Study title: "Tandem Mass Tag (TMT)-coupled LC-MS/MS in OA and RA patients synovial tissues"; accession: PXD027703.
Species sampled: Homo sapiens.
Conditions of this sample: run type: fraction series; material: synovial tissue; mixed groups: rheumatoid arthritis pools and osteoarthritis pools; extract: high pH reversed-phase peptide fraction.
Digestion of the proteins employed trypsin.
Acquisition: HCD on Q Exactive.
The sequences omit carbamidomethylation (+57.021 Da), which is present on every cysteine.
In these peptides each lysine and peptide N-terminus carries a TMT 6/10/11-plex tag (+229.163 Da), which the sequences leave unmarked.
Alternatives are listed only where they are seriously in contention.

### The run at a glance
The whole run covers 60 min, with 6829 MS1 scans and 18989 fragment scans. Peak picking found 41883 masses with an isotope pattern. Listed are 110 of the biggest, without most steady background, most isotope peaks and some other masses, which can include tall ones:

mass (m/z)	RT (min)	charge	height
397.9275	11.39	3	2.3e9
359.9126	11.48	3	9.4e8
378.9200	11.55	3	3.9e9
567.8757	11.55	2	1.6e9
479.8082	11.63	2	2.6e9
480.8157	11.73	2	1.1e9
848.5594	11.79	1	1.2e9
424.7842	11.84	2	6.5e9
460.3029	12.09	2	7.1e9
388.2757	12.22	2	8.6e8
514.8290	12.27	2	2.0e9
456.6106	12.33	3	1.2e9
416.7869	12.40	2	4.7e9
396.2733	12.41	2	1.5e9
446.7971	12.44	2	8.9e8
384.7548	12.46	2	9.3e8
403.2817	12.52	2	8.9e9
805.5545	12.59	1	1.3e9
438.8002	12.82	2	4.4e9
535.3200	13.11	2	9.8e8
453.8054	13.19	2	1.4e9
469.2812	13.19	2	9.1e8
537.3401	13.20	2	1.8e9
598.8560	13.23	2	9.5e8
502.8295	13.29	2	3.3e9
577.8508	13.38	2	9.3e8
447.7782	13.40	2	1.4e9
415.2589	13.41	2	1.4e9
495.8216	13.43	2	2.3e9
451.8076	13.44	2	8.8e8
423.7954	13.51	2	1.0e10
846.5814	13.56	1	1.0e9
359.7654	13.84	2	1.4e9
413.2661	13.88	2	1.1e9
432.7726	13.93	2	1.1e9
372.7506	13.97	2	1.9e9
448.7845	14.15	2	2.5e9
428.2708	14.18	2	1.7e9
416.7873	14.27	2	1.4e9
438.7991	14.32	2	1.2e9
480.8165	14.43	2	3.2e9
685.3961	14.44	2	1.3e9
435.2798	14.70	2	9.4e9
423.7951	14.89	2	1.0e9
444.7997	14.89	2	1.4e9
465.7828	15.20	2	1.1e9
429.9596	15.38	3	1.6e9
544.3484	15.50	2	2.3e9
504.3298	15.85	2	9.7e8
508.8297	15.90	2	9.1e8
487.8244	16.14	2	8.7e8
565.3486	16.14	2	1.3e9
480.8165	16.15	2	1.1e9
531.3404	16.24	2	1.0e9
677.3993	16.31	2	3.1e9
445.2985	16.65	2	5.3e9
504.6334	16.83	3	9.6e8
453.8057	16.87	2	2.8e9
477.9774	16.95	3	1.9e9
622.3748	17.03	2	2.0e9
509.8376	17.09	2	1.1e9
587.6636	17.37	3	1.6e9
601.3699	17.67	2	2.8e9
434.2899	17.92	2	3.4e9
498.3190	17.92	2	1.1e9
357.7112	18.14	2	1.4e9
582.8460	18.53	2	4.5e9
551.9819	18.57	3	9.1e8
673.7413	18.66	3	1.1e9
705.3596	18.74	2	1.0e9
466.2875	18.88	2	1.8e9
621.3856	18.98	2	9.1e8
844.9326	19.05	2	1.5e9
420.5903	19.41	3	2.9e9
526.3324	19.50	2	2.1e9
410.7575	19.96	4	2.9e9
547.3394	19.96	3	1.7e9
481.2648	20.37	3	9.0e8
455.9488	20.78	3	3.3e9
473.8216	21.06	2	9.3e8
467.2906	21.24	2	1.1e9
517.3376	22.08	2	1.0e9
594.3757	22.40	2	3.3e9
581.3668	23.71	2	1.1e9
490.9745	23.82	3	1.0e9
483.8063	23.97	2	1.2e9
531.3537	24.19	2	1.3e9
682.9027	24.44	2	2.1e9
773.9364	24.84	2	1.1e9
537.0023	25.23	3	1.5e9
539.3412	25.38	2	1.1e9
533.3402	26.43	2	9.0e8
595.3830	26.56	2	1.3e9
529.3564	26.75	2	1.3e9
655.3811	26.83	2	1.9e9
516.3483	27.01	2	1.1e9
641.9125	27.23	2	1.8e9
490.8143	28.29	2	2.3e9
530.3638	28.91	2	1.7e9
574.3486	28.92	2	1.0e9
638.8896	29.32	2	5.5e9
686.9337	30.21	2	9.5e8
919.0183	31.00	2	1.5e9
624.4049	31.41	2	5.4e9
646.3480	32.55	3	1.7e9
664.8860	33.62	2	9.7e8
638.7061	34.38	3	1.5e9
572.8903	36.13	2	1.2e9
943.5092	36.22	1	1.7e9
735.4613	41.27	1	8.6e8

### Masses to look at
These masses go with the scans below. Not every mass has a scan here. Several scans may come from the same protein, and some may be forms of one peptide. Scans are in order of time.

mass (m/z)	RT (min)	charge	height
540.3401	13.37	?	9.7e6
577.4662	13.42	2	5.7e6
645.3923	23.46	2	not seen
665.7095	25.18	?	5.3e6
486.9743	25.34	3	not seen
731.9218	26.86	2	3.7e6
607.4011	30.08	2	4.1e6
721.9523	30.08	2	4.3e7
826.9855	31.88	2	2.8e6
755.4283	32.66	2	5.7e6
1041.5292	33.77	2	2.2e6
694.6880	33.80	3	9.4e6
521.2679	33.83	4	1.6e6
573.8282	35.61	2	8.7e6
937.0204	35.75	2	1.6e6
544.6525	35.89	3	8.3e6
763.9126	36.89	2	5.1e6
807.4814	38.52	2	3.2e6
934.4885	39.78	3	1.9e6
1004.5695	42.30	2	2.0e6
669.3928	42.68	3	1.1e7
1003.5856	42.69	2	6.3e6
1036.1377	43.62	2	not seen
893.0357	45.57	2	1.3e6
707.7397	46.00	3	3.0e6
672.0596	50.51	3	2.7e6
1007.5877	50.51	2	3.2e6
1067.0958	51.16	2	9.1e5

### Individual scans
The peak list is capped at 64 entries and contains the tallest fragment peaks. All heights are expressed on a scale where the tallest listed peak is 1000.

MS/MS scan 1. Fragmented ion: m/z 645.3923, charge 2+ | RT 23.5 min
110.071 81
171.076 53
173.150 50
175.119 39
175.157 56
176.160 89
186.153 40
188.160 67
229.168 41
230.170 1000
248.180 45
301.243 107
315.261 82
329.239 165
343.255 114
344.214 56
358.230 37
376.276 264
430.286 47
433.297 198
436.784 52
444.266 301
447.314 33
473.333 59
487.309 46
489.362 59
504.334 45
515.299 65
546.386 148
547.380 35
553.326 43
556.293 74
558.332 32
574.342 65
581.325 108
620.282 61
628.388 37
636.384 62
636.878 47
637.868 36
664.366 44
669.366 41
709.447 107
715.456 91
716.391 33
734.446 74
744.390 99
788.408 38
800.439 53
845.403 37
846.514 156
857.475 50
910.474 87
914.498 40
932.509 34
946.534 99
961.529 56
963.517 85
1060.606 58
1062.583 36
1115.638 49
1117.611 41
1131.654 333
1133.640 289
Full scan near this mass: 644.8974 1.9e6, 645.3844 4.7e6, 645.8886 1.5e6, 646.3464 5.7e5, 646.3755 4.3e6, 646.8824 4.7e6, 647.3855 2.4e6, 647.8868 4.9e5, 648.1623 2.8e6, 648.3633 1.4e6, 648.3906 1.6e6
Peaks accounted for: 230.17 is whole tag; 444.27 is b2; 376.28 is y1; 433.30 is y2; 329.24 is b1; 846.51 is y5; 546.39 is y3; 581.33 is b3; 301.24 is a1; 709.45 is y4; 744.39 is b4; 110.07 is imm(H); 636.38 is precursor-H2O++; 961.53 is y6; 857.48 is b5; 636.88 is precursor-NH3++; 553.33 is a3; 914.50 is b6; 716.39 is a4
ID: VDHYLGK
Confidence: 90%
Protein: GDH/6PGL endoplasmic bifunctional protein (H6PD, O95479)

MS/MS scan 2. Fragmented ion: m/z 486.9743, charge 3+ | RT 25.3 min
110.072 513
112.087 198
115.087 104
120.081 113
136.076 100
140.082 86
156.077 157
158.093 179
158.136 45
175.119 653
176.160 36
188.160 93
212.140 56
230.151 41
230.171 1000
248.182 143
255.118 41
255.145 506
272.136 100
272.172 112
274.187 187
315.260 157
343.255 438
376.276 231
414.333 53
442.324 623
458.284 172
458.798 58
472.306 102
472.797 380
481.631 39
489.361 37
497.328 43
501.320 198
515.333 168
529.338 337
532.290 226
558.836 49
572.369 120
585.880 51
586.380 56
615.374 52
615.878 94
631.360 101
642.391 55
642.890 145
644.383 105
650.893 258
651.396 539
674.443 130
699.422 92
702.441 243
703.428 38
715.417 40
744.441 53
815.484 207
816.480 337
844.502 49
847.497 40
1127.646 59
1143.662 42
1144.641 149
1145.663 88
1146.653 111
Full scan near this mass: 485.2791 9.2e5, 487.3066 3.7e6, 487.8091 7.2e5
Peaks accounted for: 230.17 is whole tag; 175.12 is y1; 343.26 is b1; 472.80 is b4++; 529.34 is b5++; 112.09 is imm(R-NH3); 501.32 is y6++; 158.09 is y1-NH3; 458.28 is b2; 515.33 is y4; 315.26 is a1; 644.38 is y5; 272.14 is y2-NH3; 586.38 is b6++ isotope; 585.88 is b6++; 558.84 is y7++; 715.42 is internal-DKEL
ID: IDKELINR
Confidence: 99%
Protein: Tryptophan--tRNA ligase, cytoplasmic (WARS1, P23381)

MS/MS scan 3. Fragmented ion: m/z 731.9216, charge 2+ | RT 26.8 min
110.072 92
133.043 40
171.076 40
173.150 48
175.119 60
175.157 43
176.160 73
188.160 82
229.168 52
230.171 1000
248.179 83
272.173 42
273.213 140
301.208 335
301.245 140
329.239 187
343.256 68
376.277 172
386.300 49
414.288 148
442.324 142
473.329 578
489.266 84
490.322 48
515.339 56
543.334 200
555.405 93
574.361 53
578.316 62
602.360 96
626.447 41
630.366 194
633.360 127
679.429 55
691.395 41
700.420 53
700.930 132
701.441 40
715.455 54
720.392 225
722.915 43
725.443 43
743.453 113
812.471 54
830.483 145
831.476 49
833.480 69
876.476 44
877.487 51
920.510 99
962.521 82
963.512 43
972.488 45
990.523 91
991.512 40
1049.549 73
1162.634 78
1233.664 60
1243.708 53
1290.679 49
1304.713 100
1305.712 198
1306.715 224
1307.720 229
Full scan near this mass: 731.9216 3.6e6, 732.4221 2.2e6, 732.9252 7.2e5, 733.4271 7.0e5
Peaks accounted for: 230.17 is whole tag; 473.33 is y2; 301.21 is b1; 720.39 is y4; 543.33 is b3; 630.37 is b4; 376.28 is y1; 414.29 is b2; 830.48 is b6; 273.21 is a1; 633.36 is y3; 743.45 is b5; 920.51 is y6; 990.52 is b7; 962.52 is a7; 1162.63 is y8; 1049.55 is y7; 833.48 is y5; 515.34 is a3; 715.46 is a5; 812.47 is b6-H2O; 386.30 is a2; 725.44 is b5-H2O; 722.92 is precursor-H2O++; 133.04 is imm(C(cam))
ID: ALESLSCPK
Confidence: 99%
Protein: GDH/6PGL endoplasmic bifunctional protein (H6PD, O95479)

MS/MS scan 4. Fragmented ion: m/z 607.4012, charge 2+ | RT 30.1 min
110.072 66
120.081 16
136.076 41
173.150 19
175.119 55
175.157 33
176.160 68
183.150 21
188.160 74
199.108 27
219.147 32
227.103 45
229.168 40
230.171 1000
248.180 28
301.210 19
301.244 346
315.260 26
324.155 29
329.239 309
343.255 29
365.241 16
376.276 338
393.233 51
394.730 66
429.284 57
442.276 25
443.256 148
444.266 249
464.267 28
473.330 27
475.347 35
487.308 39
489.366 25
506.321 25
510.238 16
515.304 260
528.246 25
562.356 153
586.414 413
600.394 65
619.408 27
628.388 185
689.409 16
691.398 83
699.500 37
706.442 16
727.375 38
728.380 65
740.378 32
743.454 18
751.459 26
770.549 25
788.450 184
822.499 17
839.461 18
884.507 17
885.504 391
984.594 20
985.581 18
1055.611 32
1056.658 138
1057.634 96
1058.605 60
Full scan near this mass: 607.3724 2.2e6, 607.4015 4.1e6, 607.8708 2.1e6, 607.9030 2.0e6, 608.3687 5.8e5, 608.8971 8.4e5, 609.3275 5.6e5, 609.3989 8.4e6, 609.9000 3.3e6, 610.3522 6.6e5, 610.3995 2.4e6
Peaks accounted for: 230.17 is whole tag; 586.41 is y3; 301.24 is a1; 376.28 is y1; 329.24 is b1; 515.30 is b3; 444.27 is b2; 628.39 is b4; 600.39 is a4; 487.31 is a3; 699.50 is y4
ID: VDAIPIK
Confidence: 99%
Protein: Nebulin (NEB, P20929)

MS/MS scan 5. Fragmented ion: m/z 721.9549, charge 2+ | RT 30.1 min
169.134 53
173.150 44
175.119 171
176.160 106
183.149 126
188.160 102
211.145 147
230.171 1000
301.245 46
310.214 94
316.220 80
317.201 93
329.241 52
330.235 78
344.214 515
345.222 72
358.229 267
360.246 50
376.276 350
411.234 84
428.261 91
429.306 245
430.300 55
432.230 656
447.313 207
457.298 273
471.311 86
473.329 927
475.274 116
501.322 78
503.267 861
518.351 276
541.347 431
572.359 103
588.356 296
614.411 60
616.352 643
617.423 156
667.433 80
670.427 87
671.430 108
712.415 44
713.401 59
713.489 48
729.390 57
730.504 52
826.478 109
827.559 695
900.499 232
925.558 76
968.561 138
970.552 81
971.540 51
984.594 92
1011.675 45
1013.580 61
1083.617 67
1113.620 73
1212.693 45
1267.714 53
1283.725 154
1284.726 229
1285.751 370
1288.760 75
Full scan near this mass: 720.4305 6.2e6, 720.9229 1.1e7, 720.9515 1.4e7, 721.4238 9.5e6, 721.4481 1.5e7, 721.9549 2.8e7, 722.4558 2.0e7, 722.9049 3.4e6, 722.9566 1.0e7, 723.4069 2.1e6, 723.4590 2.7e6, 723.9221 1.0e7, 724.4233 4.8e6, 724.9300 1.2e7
Peaks accounted for: 230.17 is whole tag; 503.27 is b3; 827.56 is y6; 432.23 is b2; 616.35 is b4; 376.28 is y1; 588.36 is a4; 518.35 is y3; 429.31 is y2-H2O; 447.31 is y2; 617.42 is y4; 475.27 is a3; 310.21 is internal-PIV; 317.20 is b1; 501.32 is y3-NH3; 925.56 is b7; 713.40 is b5; 730.50 is y5; 1011.68 is y8
ID: SDAIPIVAAK
Confidence: 99%
Protein: Nebulin (NEB, P20929)

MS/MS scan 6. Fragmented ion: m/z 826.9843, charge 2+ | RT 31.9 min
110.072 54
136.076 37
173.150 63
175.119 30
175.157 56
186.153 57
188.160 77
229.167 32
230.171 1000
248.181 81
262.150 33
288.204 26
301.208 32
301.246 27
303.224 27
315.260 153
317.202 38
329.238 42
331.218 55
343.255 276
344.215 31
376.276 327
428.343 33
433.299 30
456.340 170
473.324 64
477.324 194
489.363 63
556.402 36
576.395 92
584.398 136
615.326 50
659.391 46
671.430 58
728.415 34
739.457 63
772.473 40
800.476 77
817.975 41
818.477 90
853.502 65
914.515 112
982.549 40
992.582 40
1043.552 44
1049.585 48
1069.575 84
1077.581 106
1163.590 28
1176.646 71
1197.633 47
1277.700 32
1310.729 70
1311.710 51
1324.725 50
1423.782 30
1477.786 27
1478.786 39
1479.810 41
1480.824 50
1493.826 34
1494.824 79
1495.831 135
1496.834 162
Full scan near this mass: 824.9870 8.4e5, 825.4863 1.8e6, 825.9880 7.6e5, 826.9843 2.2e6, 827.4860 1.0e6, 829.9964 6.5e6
Peaks accounted for: 230.17 is whole tag; 376.28 is y1; 343.26 is b1; 477.32 is y2; 456.34 is b2; 315.26 is a1; 584.40 is b3; 914.52 is b6; 1077.58 is b7; 576.40 is y3; 818.48 is precursor-NH3++; 1069.58 is y7; 800.48 is b5; 1176.65 is b8; 1310.73 is y9; 853.50 is y5; 739.46 is y4; 671.43 is b4; 1049.59 is a7; 1197.63 is y8; 817.98 is precursor-H2O++; 772.47 is a5; 982.55 is y6; 136.08 is imm(Y); 556.40 is a3; 428.34 is a2; 1277.70 is b9
ID: LLQSENYVTK
Confidence: 99%
Protein: Calcium-binding protein 39-like (CAB39L, Q9H9S4)

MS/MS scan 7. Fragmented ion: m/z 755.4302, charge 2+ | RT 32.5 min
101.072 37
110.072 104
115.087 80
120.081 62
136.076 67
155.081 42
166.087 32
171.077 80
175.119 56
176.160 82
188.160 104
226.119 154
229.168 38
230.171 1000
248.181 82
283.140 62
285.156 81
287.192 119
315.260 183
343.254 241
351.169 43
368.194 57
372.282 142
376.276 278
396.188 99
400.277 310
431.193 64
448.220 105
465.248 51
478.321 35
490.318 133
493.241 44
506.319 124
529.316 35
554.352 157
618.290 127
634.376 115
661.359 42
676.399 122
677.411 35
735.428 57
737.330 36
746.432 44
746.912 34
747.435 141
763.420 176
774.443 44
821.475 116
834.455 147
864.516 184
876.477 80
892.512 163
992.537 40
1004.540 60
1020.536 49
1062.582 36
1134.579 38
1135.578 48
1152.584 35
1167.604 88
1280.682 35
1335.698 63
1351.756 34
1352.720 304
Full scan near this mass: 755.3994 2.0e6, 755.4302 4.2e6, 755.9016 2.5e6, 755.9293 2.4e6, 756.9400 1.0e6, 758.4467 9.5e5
Peaks accounted for: 230.17 is whole tag; 376.28 is y1; 343.25 is b1; 315.26 is a1; 763.42 is b4; 834.46 is b5; 747.44 is y4; 490.32 is y2; 506.32 is b2; 676.40 is y3; 634.38 is b3; 1167.60 is y7; 876.48 is y5; 136.08 is imm(Y); 1004.54 is y6; 735.43 is a4; 1020.54 is b6; 1135.58 is b7 isotope; 992.54 is a6; 1134.58 is b7; 101.07 is imm(Q); 478.32 is a2; 746.91 is precursor-NH3++
ID: LYQEAWNK
Confidence: 99%
Protein: Nebulin (NEB, P20929)

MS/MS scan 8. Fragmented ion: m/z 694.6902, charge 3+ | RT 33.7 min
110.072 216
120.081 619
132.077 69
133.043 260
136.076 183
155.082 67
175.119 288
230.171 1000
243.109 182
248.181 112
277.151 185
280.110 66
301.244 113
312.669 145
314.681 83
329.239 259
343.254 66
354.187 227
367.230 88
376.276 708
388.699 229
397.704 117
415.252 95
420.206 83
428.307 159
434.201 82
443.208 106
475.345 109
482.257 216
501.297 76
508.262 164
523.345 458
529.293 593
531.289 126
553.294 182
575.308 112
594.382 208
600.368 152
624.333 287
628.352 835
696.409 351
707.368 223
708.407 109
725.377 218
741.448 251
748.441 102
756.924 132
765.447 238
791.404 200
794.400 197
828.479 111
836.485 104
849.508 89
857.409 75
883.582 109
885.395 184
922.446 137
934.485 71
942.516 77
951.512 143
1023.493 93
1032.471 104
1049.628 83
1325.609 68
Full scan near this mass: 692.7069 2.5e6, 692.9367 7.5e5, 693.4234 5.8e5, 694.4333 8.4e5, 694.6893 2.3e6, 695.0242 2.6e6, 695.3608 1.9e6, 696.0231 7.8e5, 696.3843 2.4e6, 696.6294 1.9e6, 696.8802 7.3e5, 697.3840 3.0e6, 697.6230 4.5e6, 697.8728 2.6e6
Peaks accounted for: 230.17 is whole tag; 376.28 is y1; 120.08 is imm(F); 523.35 is y2; 624.33 is b4; 133.04 is imm(C(cam)); 765.45 is y5; 354.19 is b5-H2O++; 707.37 is b5-H2O; 725.38 is b5; 110.07 is imm(H); 482.26 is b2; 594.38 is y3; 277.15 is b3++; 553.29 is b3; 243.11 is internal-AGN; 312.67 is b4++; 951.51 is y7; 443.21 is b6++; 836.49 is y6; 1032.47 is b7; 367.23 is b1; 434.20 is b6-H2O++; 934.49 is y7-NH3
ID: HDAATCFVDAGNAFK
Confidence: 99%
Protein: Alpha-soluble NSF attachment protein (NAPA, P54920)

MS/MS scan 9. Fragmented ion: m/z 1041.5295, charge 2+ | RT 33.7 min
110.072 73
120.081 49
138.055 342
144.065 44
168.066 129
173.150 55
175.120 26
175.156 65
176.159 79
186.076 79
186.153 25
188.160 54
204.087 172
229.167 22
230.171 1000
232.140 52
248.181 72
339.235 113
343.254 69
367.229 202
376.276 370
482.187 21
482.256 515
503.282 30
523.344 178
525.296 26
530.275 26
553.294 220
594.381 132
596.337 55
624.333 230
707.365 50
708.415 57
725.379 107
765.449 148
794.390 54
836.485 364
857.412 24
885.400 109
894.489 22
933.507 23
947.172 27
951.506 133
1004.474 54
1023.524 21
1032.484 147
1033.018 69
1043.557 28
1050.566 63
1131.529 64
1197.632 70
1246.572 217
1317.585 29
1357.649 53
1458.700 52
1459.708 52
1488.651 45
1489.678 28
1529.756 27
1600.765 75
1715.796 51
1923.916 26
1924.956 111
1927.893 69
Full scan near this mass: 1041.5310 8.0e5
Same neutral mass as scan 8, at another charge and at about the same time. The peaks in common include that scan's b5, b7, y1, y2, y3, y5, y6 and y7.
Peaks accounted for: 230.17 is whole tag; 482.26 is b2; 376.28 is y1; 836.49 is y6; 624.33 is b4; 553.29 is b3; 1246.57 is b9; 367.23 is b1; 523.34 is y2; 765.45 is y5; 1032.48 is b7; 951.51 is y7; 594.38 is y3; 339.24 is a1; 885.40 is b6; 725.38 is b5; 110.07 is imm(H); 1197.63 is y9; 1033.02 is precursor-NH3++; 1131.53 is b8; 1050.57 is y8; 708.42 is y4; 596.34 is a4; 1004.47 is a7; 1459.71 is y11 isotope; 1458.70 is y11; 1715.80 is y14; 707.37 is b5-H2O; 120.08 is imm(F); 1488.65 is b12; 1317.59 is b10; 1529.76 is y12; 525.30 is a3; 857.41 is a6; 933.51 is y7-H2O
ID: HDAATCFVDAGNAFK
Confidence: 99%
Protein: Alpha-soluble NSF attachment protein (NAPA, P54920)

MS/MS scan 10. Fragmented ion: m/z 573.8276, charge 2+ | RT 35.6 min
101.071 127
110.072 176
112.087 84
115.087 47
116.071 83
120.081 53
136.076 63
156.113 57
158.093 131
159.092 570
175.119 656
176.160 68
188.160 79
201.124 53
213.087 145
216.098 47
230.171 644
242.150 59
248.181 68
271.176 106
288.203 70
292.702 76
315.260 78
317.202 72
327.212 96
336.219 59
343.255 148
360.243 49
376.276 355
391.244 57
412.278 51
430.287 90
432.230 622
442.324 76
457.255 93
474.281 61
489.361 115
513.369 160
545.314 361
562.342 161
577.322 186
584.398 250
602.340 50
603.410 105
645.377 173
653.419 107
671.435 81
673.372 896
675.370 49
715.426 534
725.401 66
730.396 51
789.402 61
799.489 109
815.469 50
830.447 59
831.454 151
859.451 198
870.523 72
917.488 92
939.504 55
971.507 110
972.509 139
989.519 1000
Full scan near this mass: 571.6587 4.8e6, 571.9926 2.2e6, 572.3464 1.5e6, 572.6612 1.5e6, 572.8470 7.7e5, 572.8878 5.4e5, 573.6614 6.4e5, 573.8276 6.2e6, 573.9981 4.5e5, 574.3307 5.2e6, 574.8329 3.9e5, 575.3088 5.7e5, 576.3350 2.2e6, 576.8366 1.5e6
Peaks accounted for: 673.37 is b4; 175.12 is y1; 230.17 is whole tag; 432.23 is b2; 159.09 is imm(W); 715.43 is y5; 545.31 is b3; 859.45 is b5; 645.38 is a4; 831.45 is a5; 158.09 is y1-NH3; 101.07 is imm(Q); 271.18 is y2-NH3; 457.26 is y3-NH3; 112.09 is imm(R-NH3); 317.20 is b1; 288.20 is y2; 474.28 is y3; 830.45 is y6; 242.15 is internal-LQ; 602.34 is y4
ID: SDLQWLR
Confidence: 99%
Protein: Nebulin (NEB, P20929)

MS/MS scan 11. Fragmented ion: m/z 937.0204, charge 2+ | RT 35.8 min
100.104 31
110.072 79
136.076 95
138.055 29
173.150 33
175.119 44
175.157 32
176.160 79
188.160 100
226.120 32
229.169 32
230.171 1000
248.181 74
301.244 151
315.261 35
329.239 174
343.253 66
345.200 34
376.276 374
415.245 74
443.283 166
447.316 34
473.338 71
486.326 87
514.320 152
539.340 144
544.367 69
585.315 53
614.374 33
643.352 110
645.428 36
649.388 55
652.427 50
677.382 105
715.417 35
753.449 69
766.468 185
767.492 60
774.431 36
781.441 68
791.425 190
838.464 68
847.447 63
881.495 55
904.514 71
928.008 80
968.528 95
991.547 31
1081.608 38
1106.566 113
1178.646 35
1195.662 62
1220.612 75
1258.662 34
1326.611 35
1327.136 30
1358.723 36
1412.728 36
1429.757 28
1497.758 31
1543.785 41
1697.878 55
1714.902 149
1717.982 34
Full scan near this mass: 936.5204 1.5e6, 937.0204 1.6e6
Peaks accounted for: 230.17 is whole tag; 376.28 is y1; 791.43 is b5; 766.47 is y4; 329.24 is b1; 443.28 is b2; 514.32 is b3; 301.24 is a1; 539.34 is y2; 1106.57 is b8; 677.38 is b4; 136.08 is imm(Y); 968.53 is y6; 486.33 is a3; 928.01 is precursor-NH3++; 1220.61 is b9; 904.51 is b6; 1195.66 is y8; 649.39 is a4; 881.50 is y5; 652.43 is y3; 1543.79 is y11; 1081.61 is y7; 1412.73 is y10-NH3; 1358.72 is y9; 991.55 is b7; 1429.76 is y10
ID: VNAYNLSDNLYK via the M+1 peak
Confidence: 99%
Protein: Nebulin (NEB, P20929)

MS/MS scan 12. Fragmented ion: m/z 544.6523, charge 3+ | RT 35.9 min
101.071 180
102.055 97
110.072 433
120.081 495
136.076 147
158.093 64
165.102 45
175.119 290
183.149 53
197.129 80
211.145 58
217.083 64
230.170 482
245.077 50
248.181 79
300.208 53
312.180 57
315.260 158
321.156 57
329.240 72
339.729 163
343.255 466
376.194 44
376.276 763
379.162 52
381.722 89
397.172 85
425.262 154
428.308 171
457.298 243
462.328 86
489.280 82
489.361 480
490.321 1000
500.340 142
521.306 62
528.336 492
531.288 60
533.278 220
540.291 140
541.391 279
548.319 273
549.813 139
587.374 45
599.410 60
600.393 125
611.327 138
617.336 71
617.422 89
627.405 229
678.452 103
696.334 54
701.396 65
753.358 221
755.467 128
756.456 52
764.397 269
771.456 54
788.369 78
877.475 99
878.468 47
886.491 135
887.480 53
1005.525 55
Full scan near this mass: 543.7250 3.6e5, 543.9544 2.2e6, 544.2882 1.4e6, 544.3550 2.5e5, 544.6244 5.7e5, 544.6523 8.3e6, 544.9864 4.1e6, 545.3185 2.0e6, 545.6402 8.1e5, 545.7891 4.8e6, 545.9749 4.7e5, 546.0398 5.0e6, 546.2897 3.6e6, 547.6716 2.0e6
Peaks accounted for: 528.34 is b3; 230.17 is whole tag; 343.26 is b1; 175.12 is y1; 548.32 is y4; 764.40 is y6; 457.30 is b2; 627.41 is b4; 101.07 is imm(Q); 315.26 is a1; 136.08 is imm(Y); 500.34 is a3; 755.47 is b5; 877.48 is y7; 102.06 is imm(E); 158.09 is y1-NH3; 599.41 is a4; 531.29 is y4-NH3; 321.16 is y2-NH3
ID: INAVQISEPLYR
Confidence: 99%
Protein: Nebulin (NEB, P20929)

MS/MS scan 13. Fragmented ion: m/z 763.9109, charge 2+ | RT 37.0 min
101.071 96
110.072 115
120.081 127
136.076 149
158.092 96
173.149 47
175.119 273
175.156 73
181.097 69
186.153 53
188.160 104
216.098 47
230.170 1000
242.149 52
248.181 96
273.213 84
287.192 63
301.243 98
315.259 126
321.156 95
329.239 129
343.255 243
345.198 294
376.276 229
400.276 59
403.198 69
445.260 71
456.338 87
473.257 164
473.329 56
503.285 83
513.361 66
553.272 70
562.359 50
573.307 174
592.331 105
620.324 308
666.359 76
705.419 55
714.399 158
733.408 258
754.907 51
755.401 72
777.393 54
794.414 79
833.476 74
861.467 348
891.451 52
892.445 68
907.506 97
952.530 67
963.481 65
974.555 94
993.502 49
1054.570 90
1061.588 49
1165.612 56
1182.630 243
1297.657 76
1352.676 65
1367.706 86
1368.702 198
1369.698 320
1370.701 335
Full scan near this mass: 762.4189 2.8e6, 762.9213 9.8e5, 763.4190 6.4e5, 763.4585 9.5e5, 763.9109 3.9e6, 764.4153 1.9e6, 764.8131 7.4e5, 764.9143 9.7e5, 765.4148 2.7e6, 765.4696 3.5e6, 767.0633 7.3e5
Peaks accounted for: 230.17 is whole tag; 861.47 is b5; 620.32 is b3; 345.20 is b1; 175.12 is y1; 733.41 is b4; 1182.63 is y9; 473.26 is b2; 136.08 is imm(Y); 120.08 is imm(F); 592.33 is a3; 907.51 is y7; 158.09 is y1-NH3; 101.07 is imm(Q); 321.16 is y2-NH3; 974.56 is b6; 1054.57 is y8; 794.41 is y6; 666.36 is y5; 833.48 is a5; 755.40 is precursor-NH3++; 445.26 is a2; 553.27 is y4; 1165.61 is y9-NH3; 705.42 is a4; 777.39 is y6-NH3; 754.91 is precursor-H2O++; 1061.59 is b7
ID: DQFLQLSQYR
Confidence: 99%
Protein: GDH/6PGL endoplasmic bifunctional protein (H6PD, O95479)

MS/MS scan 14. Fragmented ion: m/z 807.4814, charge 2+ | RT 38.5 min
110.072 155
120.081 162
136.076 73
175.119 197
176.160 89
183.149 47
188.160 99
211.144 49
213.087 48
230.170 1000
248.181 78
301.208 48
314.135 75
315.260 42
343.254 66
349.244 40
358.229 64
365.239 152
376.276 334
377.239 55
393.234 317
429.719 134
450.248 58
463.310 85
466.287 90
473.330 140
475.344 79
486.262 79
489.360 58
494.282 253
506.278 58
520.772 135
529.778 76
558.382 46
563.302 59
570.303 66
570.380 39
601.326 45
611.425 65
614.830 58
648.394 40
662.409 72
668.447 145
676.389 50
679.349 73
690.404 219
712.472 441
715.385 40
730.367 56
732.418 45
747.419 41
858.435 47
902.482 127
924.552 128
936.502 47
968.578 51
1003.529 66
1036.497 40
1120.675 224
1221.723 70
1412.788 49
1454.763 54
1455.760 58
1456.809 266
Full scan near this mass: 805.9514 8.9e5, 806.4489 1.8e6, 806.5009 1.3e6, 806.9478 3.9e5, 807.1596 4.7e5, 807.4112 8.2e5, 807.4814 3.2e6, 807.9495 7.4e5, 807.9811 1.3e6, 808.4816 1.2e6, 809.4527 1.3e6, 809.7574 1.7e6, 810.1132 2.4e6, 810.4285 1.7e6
Peaks accounted for: 230.17 is whole tag; 712.47 is y6; 393.23 is b1; 494.28 is b2; 1120.68 is y10; 690.40 is b4; 175.12 is y1; 365.24 is a1; 924.55 is y8; 902.48 is b6; 466.29 is a2; 314.14 is internal-PDT; 136.08 is imm(Y); 662.41 is a4; 1221.72 is y11; 1003.53 is b7; 611.43 is y5
ID: YTPVPDTPILIR
Confidence: 99%
Protein: Nebulin (NEB, P20929)

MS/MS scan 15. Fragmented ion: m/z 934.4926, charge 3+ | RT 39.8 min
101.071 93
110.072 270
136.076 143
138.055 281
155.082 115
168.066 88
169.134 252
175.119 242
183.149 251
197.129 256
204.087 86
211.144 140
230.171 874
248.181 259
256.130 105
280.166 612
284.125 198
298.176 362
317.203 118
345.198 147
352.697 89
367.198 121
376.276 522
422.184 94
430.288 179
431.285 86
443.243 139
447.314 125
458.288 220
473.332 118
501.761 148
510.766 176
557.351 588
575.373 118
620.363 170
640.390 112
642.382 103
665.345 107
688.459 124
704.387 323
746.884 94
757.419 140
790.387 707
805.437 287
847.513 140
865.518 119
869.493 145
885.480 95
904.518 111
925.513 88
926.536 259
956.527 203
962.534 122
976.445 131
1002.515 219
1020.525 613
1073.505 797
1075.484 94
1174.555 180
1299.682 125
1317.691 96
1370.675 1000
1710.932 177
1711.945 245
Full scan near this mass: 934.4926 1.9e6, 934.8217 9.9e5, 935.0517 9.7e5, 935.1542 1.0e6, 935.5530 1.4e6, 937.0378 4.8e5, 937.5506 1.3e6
Peaks accounted for: 230.17 is whole tag; 376.28 is y1; 110.07 is imm(H); 430.29 is y2-NH3; 620.36 is b3; 136.08 is imm(Y); 757.42 is b4; 443.24 is b5++; 447.31 is y2; 688.46 is y4; 575.37 is y3; 885.48 is b5; 101.07 is imm(Q)
ID: NYLHQWTCLPDQNDVIQAK
Confidence: 80%
Protein: Nebulin (NEB, P20929), if the peptide is right

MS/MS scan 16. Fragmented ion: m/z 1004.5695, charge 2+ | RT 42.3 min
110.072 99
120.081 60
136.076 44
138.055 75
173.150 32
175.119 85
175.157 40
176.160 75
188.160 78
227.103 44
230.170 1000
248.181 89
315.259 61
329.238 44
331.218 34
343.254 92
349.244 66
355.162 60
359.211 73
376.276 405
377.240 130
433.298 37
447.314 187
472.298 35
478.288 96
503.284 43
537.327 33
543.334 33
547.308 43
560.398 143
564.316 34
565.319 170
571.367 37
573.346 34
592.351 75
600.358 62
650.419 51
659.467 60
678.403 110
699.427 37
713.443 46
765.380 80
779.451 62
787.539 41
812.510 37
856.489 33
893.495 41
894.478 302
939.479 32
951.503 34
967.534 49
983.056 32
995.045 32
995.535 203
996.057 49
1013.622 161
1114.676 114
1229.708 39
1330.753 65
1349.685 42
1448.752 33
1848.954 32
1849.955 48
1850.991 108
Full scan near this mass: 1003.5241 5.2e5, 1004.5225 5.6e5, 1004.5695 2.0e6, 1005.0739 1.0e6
Peaks accounted for: 230.17 is whole tag; 376.28 is y1; 894.48 is b6; 995.54 is b7; 447.31 is y2; 565.32 is b3; 1013.62 is y7; 560.40 is y3; 377.24 is b1; 1114.68 is y8; 678.40 is b4; 478.29 is b2; 349.24 is a1; 1330.75 is y10; 779.45 is b5; 659.47 is y4; 355.16 is internal-PEQ; 120.08 is imm(F); 996.06 is precursor-NH3++; 967.53 is a7; 227.10 is internal-PE; 547.31 is b3-H2O; 1349.69 is b10; 1229.71 is y9; 537.33 is a3; 1448.75 is b11
ID: FTSITDTPEQVLAK
Confidence: 99%
Protein: Nebulin (NEB, P20929)

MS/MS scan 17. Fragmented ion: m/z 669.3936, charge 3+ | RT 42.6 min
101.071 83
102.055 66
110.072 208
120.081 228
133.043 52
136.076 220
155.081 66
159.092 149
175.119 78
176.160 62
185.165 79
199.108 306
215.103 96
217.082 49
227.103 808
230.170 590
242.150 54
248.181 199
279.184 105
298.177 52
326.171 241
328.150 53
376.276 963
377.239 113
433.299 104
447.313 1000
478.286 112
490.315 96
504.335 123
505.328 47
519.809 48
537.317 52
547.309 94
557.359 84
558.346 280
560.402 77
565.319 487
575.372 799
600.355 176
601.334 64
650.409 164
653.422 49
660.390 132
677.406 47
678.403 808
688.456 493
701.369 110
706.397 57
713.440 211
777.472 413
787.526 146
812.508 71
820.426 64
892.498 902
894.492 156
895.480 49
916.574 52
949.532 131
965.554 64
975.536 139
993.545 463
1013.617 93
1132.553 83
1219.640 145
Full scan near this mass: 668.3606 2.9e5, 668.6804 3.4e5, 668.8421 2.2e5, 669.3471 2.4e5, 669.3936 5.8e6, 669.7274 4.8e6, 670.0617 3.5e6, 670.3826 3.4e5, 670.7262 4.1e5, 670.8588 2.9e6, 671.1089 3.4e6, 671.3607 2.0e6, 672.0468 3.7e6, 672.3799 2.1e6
Peaks accounted for: 447.31 is y2; 376.28 is y1; 892.50 is b6; 227.10 is internal-PE; 678.40 is b4; 575.37 is y3; 230.17 is whole tag; 688.46 is y4; 565.32 is b3; 993.55 is b7; 777.47 is b5; 199.11 is internal-TP; 558.35 is y3-NH3; 326.17 is internal-PEV; 120.08 is imm(F); 650.41 is a4; 787.53 is y5; 1219.64 is b9; 975.54 is b7-H2O; 660.39 is b4-H2O; 377.24 is b1; 478.29 is b2; 215.10 is internal-VD; 547.31 is b3-H2O; 1013.62 is y7; 557.36 is y3-H2O; 101.07 is imm(Q); 102.06 is imm(E); 965.55 is a7; 242.15 is internal-IQ; 328.15 is internal-TPE; 916.57 is y6; 217.08 is internal-DT
ID: FTSIVDTPEVIQAK
Confidence: 99%
Protein: Nebulin (NEB, P20929)

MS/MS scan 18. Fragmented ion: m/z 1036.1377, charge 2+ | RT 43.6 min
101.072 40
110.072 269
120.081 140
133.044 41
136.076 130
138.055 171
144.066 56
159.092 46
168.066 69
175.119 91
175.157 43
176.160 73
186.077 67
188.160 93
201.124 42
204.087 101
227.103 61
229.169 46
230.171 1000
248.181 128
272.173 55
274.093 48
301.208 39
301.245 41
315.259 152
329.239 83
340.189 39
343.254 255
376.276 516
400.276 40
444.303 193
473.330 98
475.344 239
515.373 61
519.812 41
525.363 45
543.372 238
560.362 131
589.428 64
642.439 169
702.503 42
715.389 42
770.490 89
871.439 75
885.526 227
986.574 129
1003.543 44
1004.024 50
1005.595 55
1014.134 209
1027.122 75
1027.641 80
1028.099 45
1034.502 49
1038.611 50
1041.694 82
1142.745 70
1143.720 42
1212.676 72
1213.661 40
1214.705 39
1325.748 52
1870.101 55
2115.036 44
Peaks accounted for: 230.17 is whole tag; 376.28 is y1; 343.25 is b1; 475.34 is y2; 543.37 is b3; 885.53 is b6; 444.30 is b2; 642.44 is b4; 315.26 is a1; 986.57 is b7; 1212.68 is b9; 515.37 is a3; 1325.75 is b10; 525.36 is b3-H2O; 101.07 is imm(Q); 340.19 is internal-PEI
ID: ITVVQDTPEILRVK via the M+2 peak
Confidence: 90%
Protein: Nebulin (NEB, P20929)

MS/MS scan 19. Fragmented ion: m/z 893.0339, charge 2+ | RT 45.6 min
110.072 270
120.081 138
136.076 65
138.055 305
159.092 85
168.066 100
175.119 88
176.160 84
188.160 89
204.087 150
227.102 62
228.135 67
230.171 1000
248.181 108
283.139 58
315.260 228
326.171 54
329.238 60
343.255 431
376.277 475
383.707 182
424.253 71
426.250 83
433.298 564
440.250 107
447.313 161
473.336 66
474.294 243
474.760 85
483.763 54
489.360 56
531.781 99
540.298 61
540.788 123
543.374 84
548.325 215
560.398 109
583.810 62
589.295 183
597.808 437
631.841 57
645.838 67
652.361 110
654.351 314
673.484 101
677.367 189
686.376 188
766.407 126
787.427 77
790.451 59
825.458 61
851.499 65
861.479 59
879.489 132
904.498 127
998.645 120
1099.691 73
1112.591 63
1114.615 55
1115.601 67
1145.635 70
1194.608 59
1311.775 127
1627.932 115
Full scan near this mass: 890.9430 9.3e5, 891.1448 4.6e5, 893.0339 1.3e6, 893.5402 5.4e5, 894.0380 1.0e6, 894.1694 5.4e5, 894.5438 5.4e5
Peaks accounted for: 230.17 is whole tag; 376.28 is y1; 343.26 is b1; 474.29 is b2; 315.26 is a1; 686.38 is b4; 447.31 is y2; 1311.78 is y10; 998.65 is y7; 560.40 is y3; 673.48 is y4; 543.37 is y3-NH3; 787.43 is b5; 1099.69 is y8; 1112.59 is b8; 326.17 is internal-PEV
ID: IMPDTPEVLLAK
Confidence: 99%
Protein: Nebulin (NEB, P20929)

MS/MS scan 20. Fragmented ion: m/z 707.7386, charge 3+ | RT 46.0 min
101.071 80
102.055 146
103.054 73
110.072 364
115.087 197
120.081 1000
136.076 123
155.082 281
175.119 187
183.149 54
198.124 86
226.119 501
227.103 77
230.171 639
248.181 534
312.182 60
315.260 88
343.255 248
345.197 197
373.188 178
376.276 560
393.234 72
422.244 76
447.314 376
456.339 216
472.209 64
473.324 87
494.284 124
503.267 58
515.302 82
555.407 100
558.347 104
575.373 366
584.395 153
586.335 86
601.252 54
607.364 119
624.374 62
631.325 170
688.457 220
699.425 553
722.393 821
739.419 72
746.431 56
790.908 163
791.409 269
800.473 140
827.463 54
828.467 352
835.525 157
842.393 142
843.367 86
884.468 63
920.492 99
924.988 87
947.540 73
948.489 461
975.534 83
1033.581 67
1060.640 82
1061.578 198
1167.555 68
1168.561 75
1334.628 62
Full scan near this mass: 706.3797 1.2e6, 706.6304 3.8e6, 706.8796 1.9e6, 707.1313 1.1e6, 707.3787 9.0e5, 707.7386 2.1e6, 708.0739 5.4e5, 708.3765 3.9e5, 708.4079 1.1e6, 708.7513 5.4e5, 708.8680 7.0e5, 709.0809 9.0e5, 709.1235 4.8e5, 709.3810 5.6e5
Peaks accounted for: 120.08 is imm(F); 722.39 is b4; 230.17 is whole tag; 376.28 is y1; 948.49 is b6; 447.31 is y2; 575.37 is y3; 688.46 is y4; 1061.58 is b7; 373.19 is internal-PQF; 835.53 is y5; 102.06 is imm(E); 494.28 is b2; 136.08 is imm(Y); 607.36 is b3; 558.35 is y3-NH3; 920.49 is a6; 1060.64 is y7; 101.07 is imm(Q); 393.23 is b1; 1033.58 is a7
ID: YTIDPELPQFIQAK
Confidence: 99%
Protein: Nebulin (NEB, P20929)

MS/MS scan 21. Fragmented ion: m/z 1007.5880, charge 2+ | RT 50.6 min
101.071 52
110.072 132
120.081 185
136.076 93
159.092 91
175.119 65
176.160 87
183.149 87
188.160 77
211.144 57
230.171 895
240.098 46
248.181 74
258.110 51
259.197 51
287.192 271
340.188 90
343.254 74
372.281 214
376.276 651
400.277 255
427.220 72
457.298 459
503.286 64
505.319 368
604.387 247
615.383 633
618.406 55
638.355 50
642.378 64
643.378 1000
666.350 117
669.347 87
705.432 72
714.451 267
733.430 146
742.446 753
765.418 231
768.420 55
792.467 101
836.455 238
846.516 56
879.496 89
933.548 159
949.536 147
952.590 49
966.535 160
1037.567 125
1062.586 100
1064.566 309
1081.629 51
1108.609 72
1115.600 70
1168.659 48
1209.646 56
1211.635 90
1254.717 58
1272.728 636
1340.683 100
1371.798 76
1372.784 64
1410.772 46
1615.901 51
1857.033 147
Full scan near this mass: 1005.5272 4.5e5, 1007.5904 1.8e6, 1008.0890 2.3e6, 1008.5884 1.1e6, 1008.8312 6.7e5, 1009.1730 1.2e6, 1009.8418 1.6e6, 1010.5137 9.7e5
Peaks accounted for: 643.38 is b4; 230.17 is whole tag; 742.45 is b5; 376.28 is y1; 1272.73 is y9; 615.38 is a4; 457.30 is b3; 505.32 is y2; 287.19 is b1; 714.45 is a5; 400.28 is b2; 604.39 is y3; 372.28 is a2; 933.55 is y6; 733.43 is y4; 1062.59 is y7; 159.09 is imm(W); 340.19 is internal-PIE; 183.15 is internal-PI-CO; 669.35 is internal-PIESLE; 1371.80 is y10; 427.22 is internal-PIES; 1254.72 is y9-H2O; 211.14 is internal-PI; 846.52 is y5; 259.20 is a1; 1081.63 is b8; 952.59 is b7; 1168.66 is b9
ID: GIGWVPIESLEVEK
Confidence: 99%
Protein: Nebulin (NEB, P20929)

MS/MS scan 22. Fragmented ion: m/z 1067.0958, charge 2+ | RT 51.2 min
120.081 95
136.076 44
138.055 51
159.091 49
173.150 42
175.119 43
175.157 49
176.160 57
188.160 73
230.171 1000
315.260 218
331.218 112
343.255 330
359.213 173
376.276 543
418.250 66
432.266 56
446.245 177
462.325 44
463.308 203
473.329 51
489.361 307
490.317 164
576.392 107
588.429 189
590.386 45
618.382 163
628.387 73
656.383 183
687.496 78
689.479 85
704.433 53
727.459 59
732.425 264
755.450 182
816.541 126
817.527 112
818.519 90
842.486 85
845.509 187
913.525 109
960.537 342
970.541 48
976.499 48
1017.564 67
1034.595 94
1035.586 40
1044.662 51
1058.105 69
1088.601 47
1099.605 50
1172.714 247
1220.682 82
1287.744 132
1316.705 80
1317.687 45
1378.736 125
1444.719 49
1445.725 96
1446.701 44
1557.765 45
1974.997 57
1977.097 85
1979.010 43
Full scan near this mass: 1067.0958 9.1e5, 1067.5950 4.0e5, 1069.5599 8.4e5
Peaks accounted for: 230.17 is whole tag; 376.28 is y1; 463.31 is y2; 656.38 is b4; 755.45 is b5; 446.25 is b2; 359.21 is b1; 1378.74 is y10; 331.22 is a1; 913.53 is b7; 576.39 is y3; 1034.60 is y7; 818.52 is y5; 689.48 is y4; 842.49 is b6; 1220.68 is y8; 628.39 is a4; 1017.56 is y7-NH3; 418.25 is a2; 727.46 is a5; 1099.61 is b8; 1444.72 is b11; 159.09 is imm(W)
ID: ESPLVSAWSEELISK
Confidence: 99%
Protein: GDH/6PGL endoplasmic bifunctional protein (H6PD, O95479)

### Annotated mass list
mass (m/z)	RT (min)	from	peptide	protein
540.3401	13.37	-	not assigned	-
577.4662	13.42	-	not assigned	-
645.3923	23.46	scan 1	VDHYLGK	H6PD
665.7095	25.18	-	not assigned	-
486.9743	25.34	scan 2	IDKELINR	WARS1
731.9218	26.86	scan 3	ALESLSCPK	H6PD
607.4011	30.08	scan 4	VDAIPIK	NEB
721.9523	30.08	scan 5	SDAIPIVAAK	NEB
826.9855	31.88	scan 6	LLQSENYVTK	CAB39L
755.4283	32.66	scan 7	LYQEAWNK	NEB
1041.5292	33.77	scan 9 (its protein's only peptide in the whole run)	HDAATCFVDAGNAFK	NAPA (rests on one peptide)
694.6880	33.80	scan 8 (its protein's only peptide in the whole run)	HDAATCFVDAGNAFK	NAPA (rests on one peptide)
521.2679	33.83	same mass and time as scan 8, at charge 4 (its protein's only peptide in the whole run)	HDAATCFVDAGNAFK	NAPA (rests on one peptide)
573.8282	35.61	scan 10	SDLQWLR	NEB
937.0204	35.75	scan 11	VNAYNLSDNLYK via the M+1 peak	NEB
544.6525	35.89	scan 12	INAVQISEPLYR	NEB
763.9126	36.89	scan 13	DQFLQLSQYR	H6PD
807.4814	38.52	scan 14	YTPVPDTPILIR	NEB
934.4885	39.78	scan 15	NYLHQWTCLPDQNDVIQAK (uncertain)	NEB, if the peptide is right
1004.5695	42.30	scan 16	FTSITDTPEQVLAK	NEB
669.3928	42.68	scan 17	FTSIVDTPEVIQAK	NEB
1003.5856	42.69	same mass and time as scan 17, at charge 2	FTSIVDTPEVIQAK	NEB
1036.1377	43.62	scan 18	ITVVQDTPEILRVK via the M+2 peak	NEB
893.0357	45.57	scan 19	IMPDTPEVLLAK	NEB
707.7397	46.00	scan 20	YTIDPELPQFIQAK	NEB
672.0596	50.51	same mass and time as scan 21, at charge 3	GIGWVPIESLEVEK	NEB
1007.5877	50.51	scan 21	GIGWVPIESLEVEK	NEB
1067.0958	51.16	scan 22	ESPLVSAWSEELISK	H6PD

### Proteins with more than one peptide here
- Scans 1, 3, 13 and 22: 4 peptides of GDH/6PGL endoplasmic bifunctional protein (H6PD, O95479). These scans cover residues 80-88, 100-109, 202-208 and 552-566 of its 791 residues.
- Scans 4, 5, 7, 10, 11, 12, 14, 16, 17, 18, 19, 20 and 21: 13 peptides of Nebulin (NEB, P20929). These scans cover residues 551-562, 1516-1529, 1690-1703, 2531-2537, 2736-2747, 3017-3026, 3143-3149, 3671-3684, 4180-4187, 4400-4425, 6943-6954 and 7831-7844 of its 8525 residues. Scan 15 may belong here too.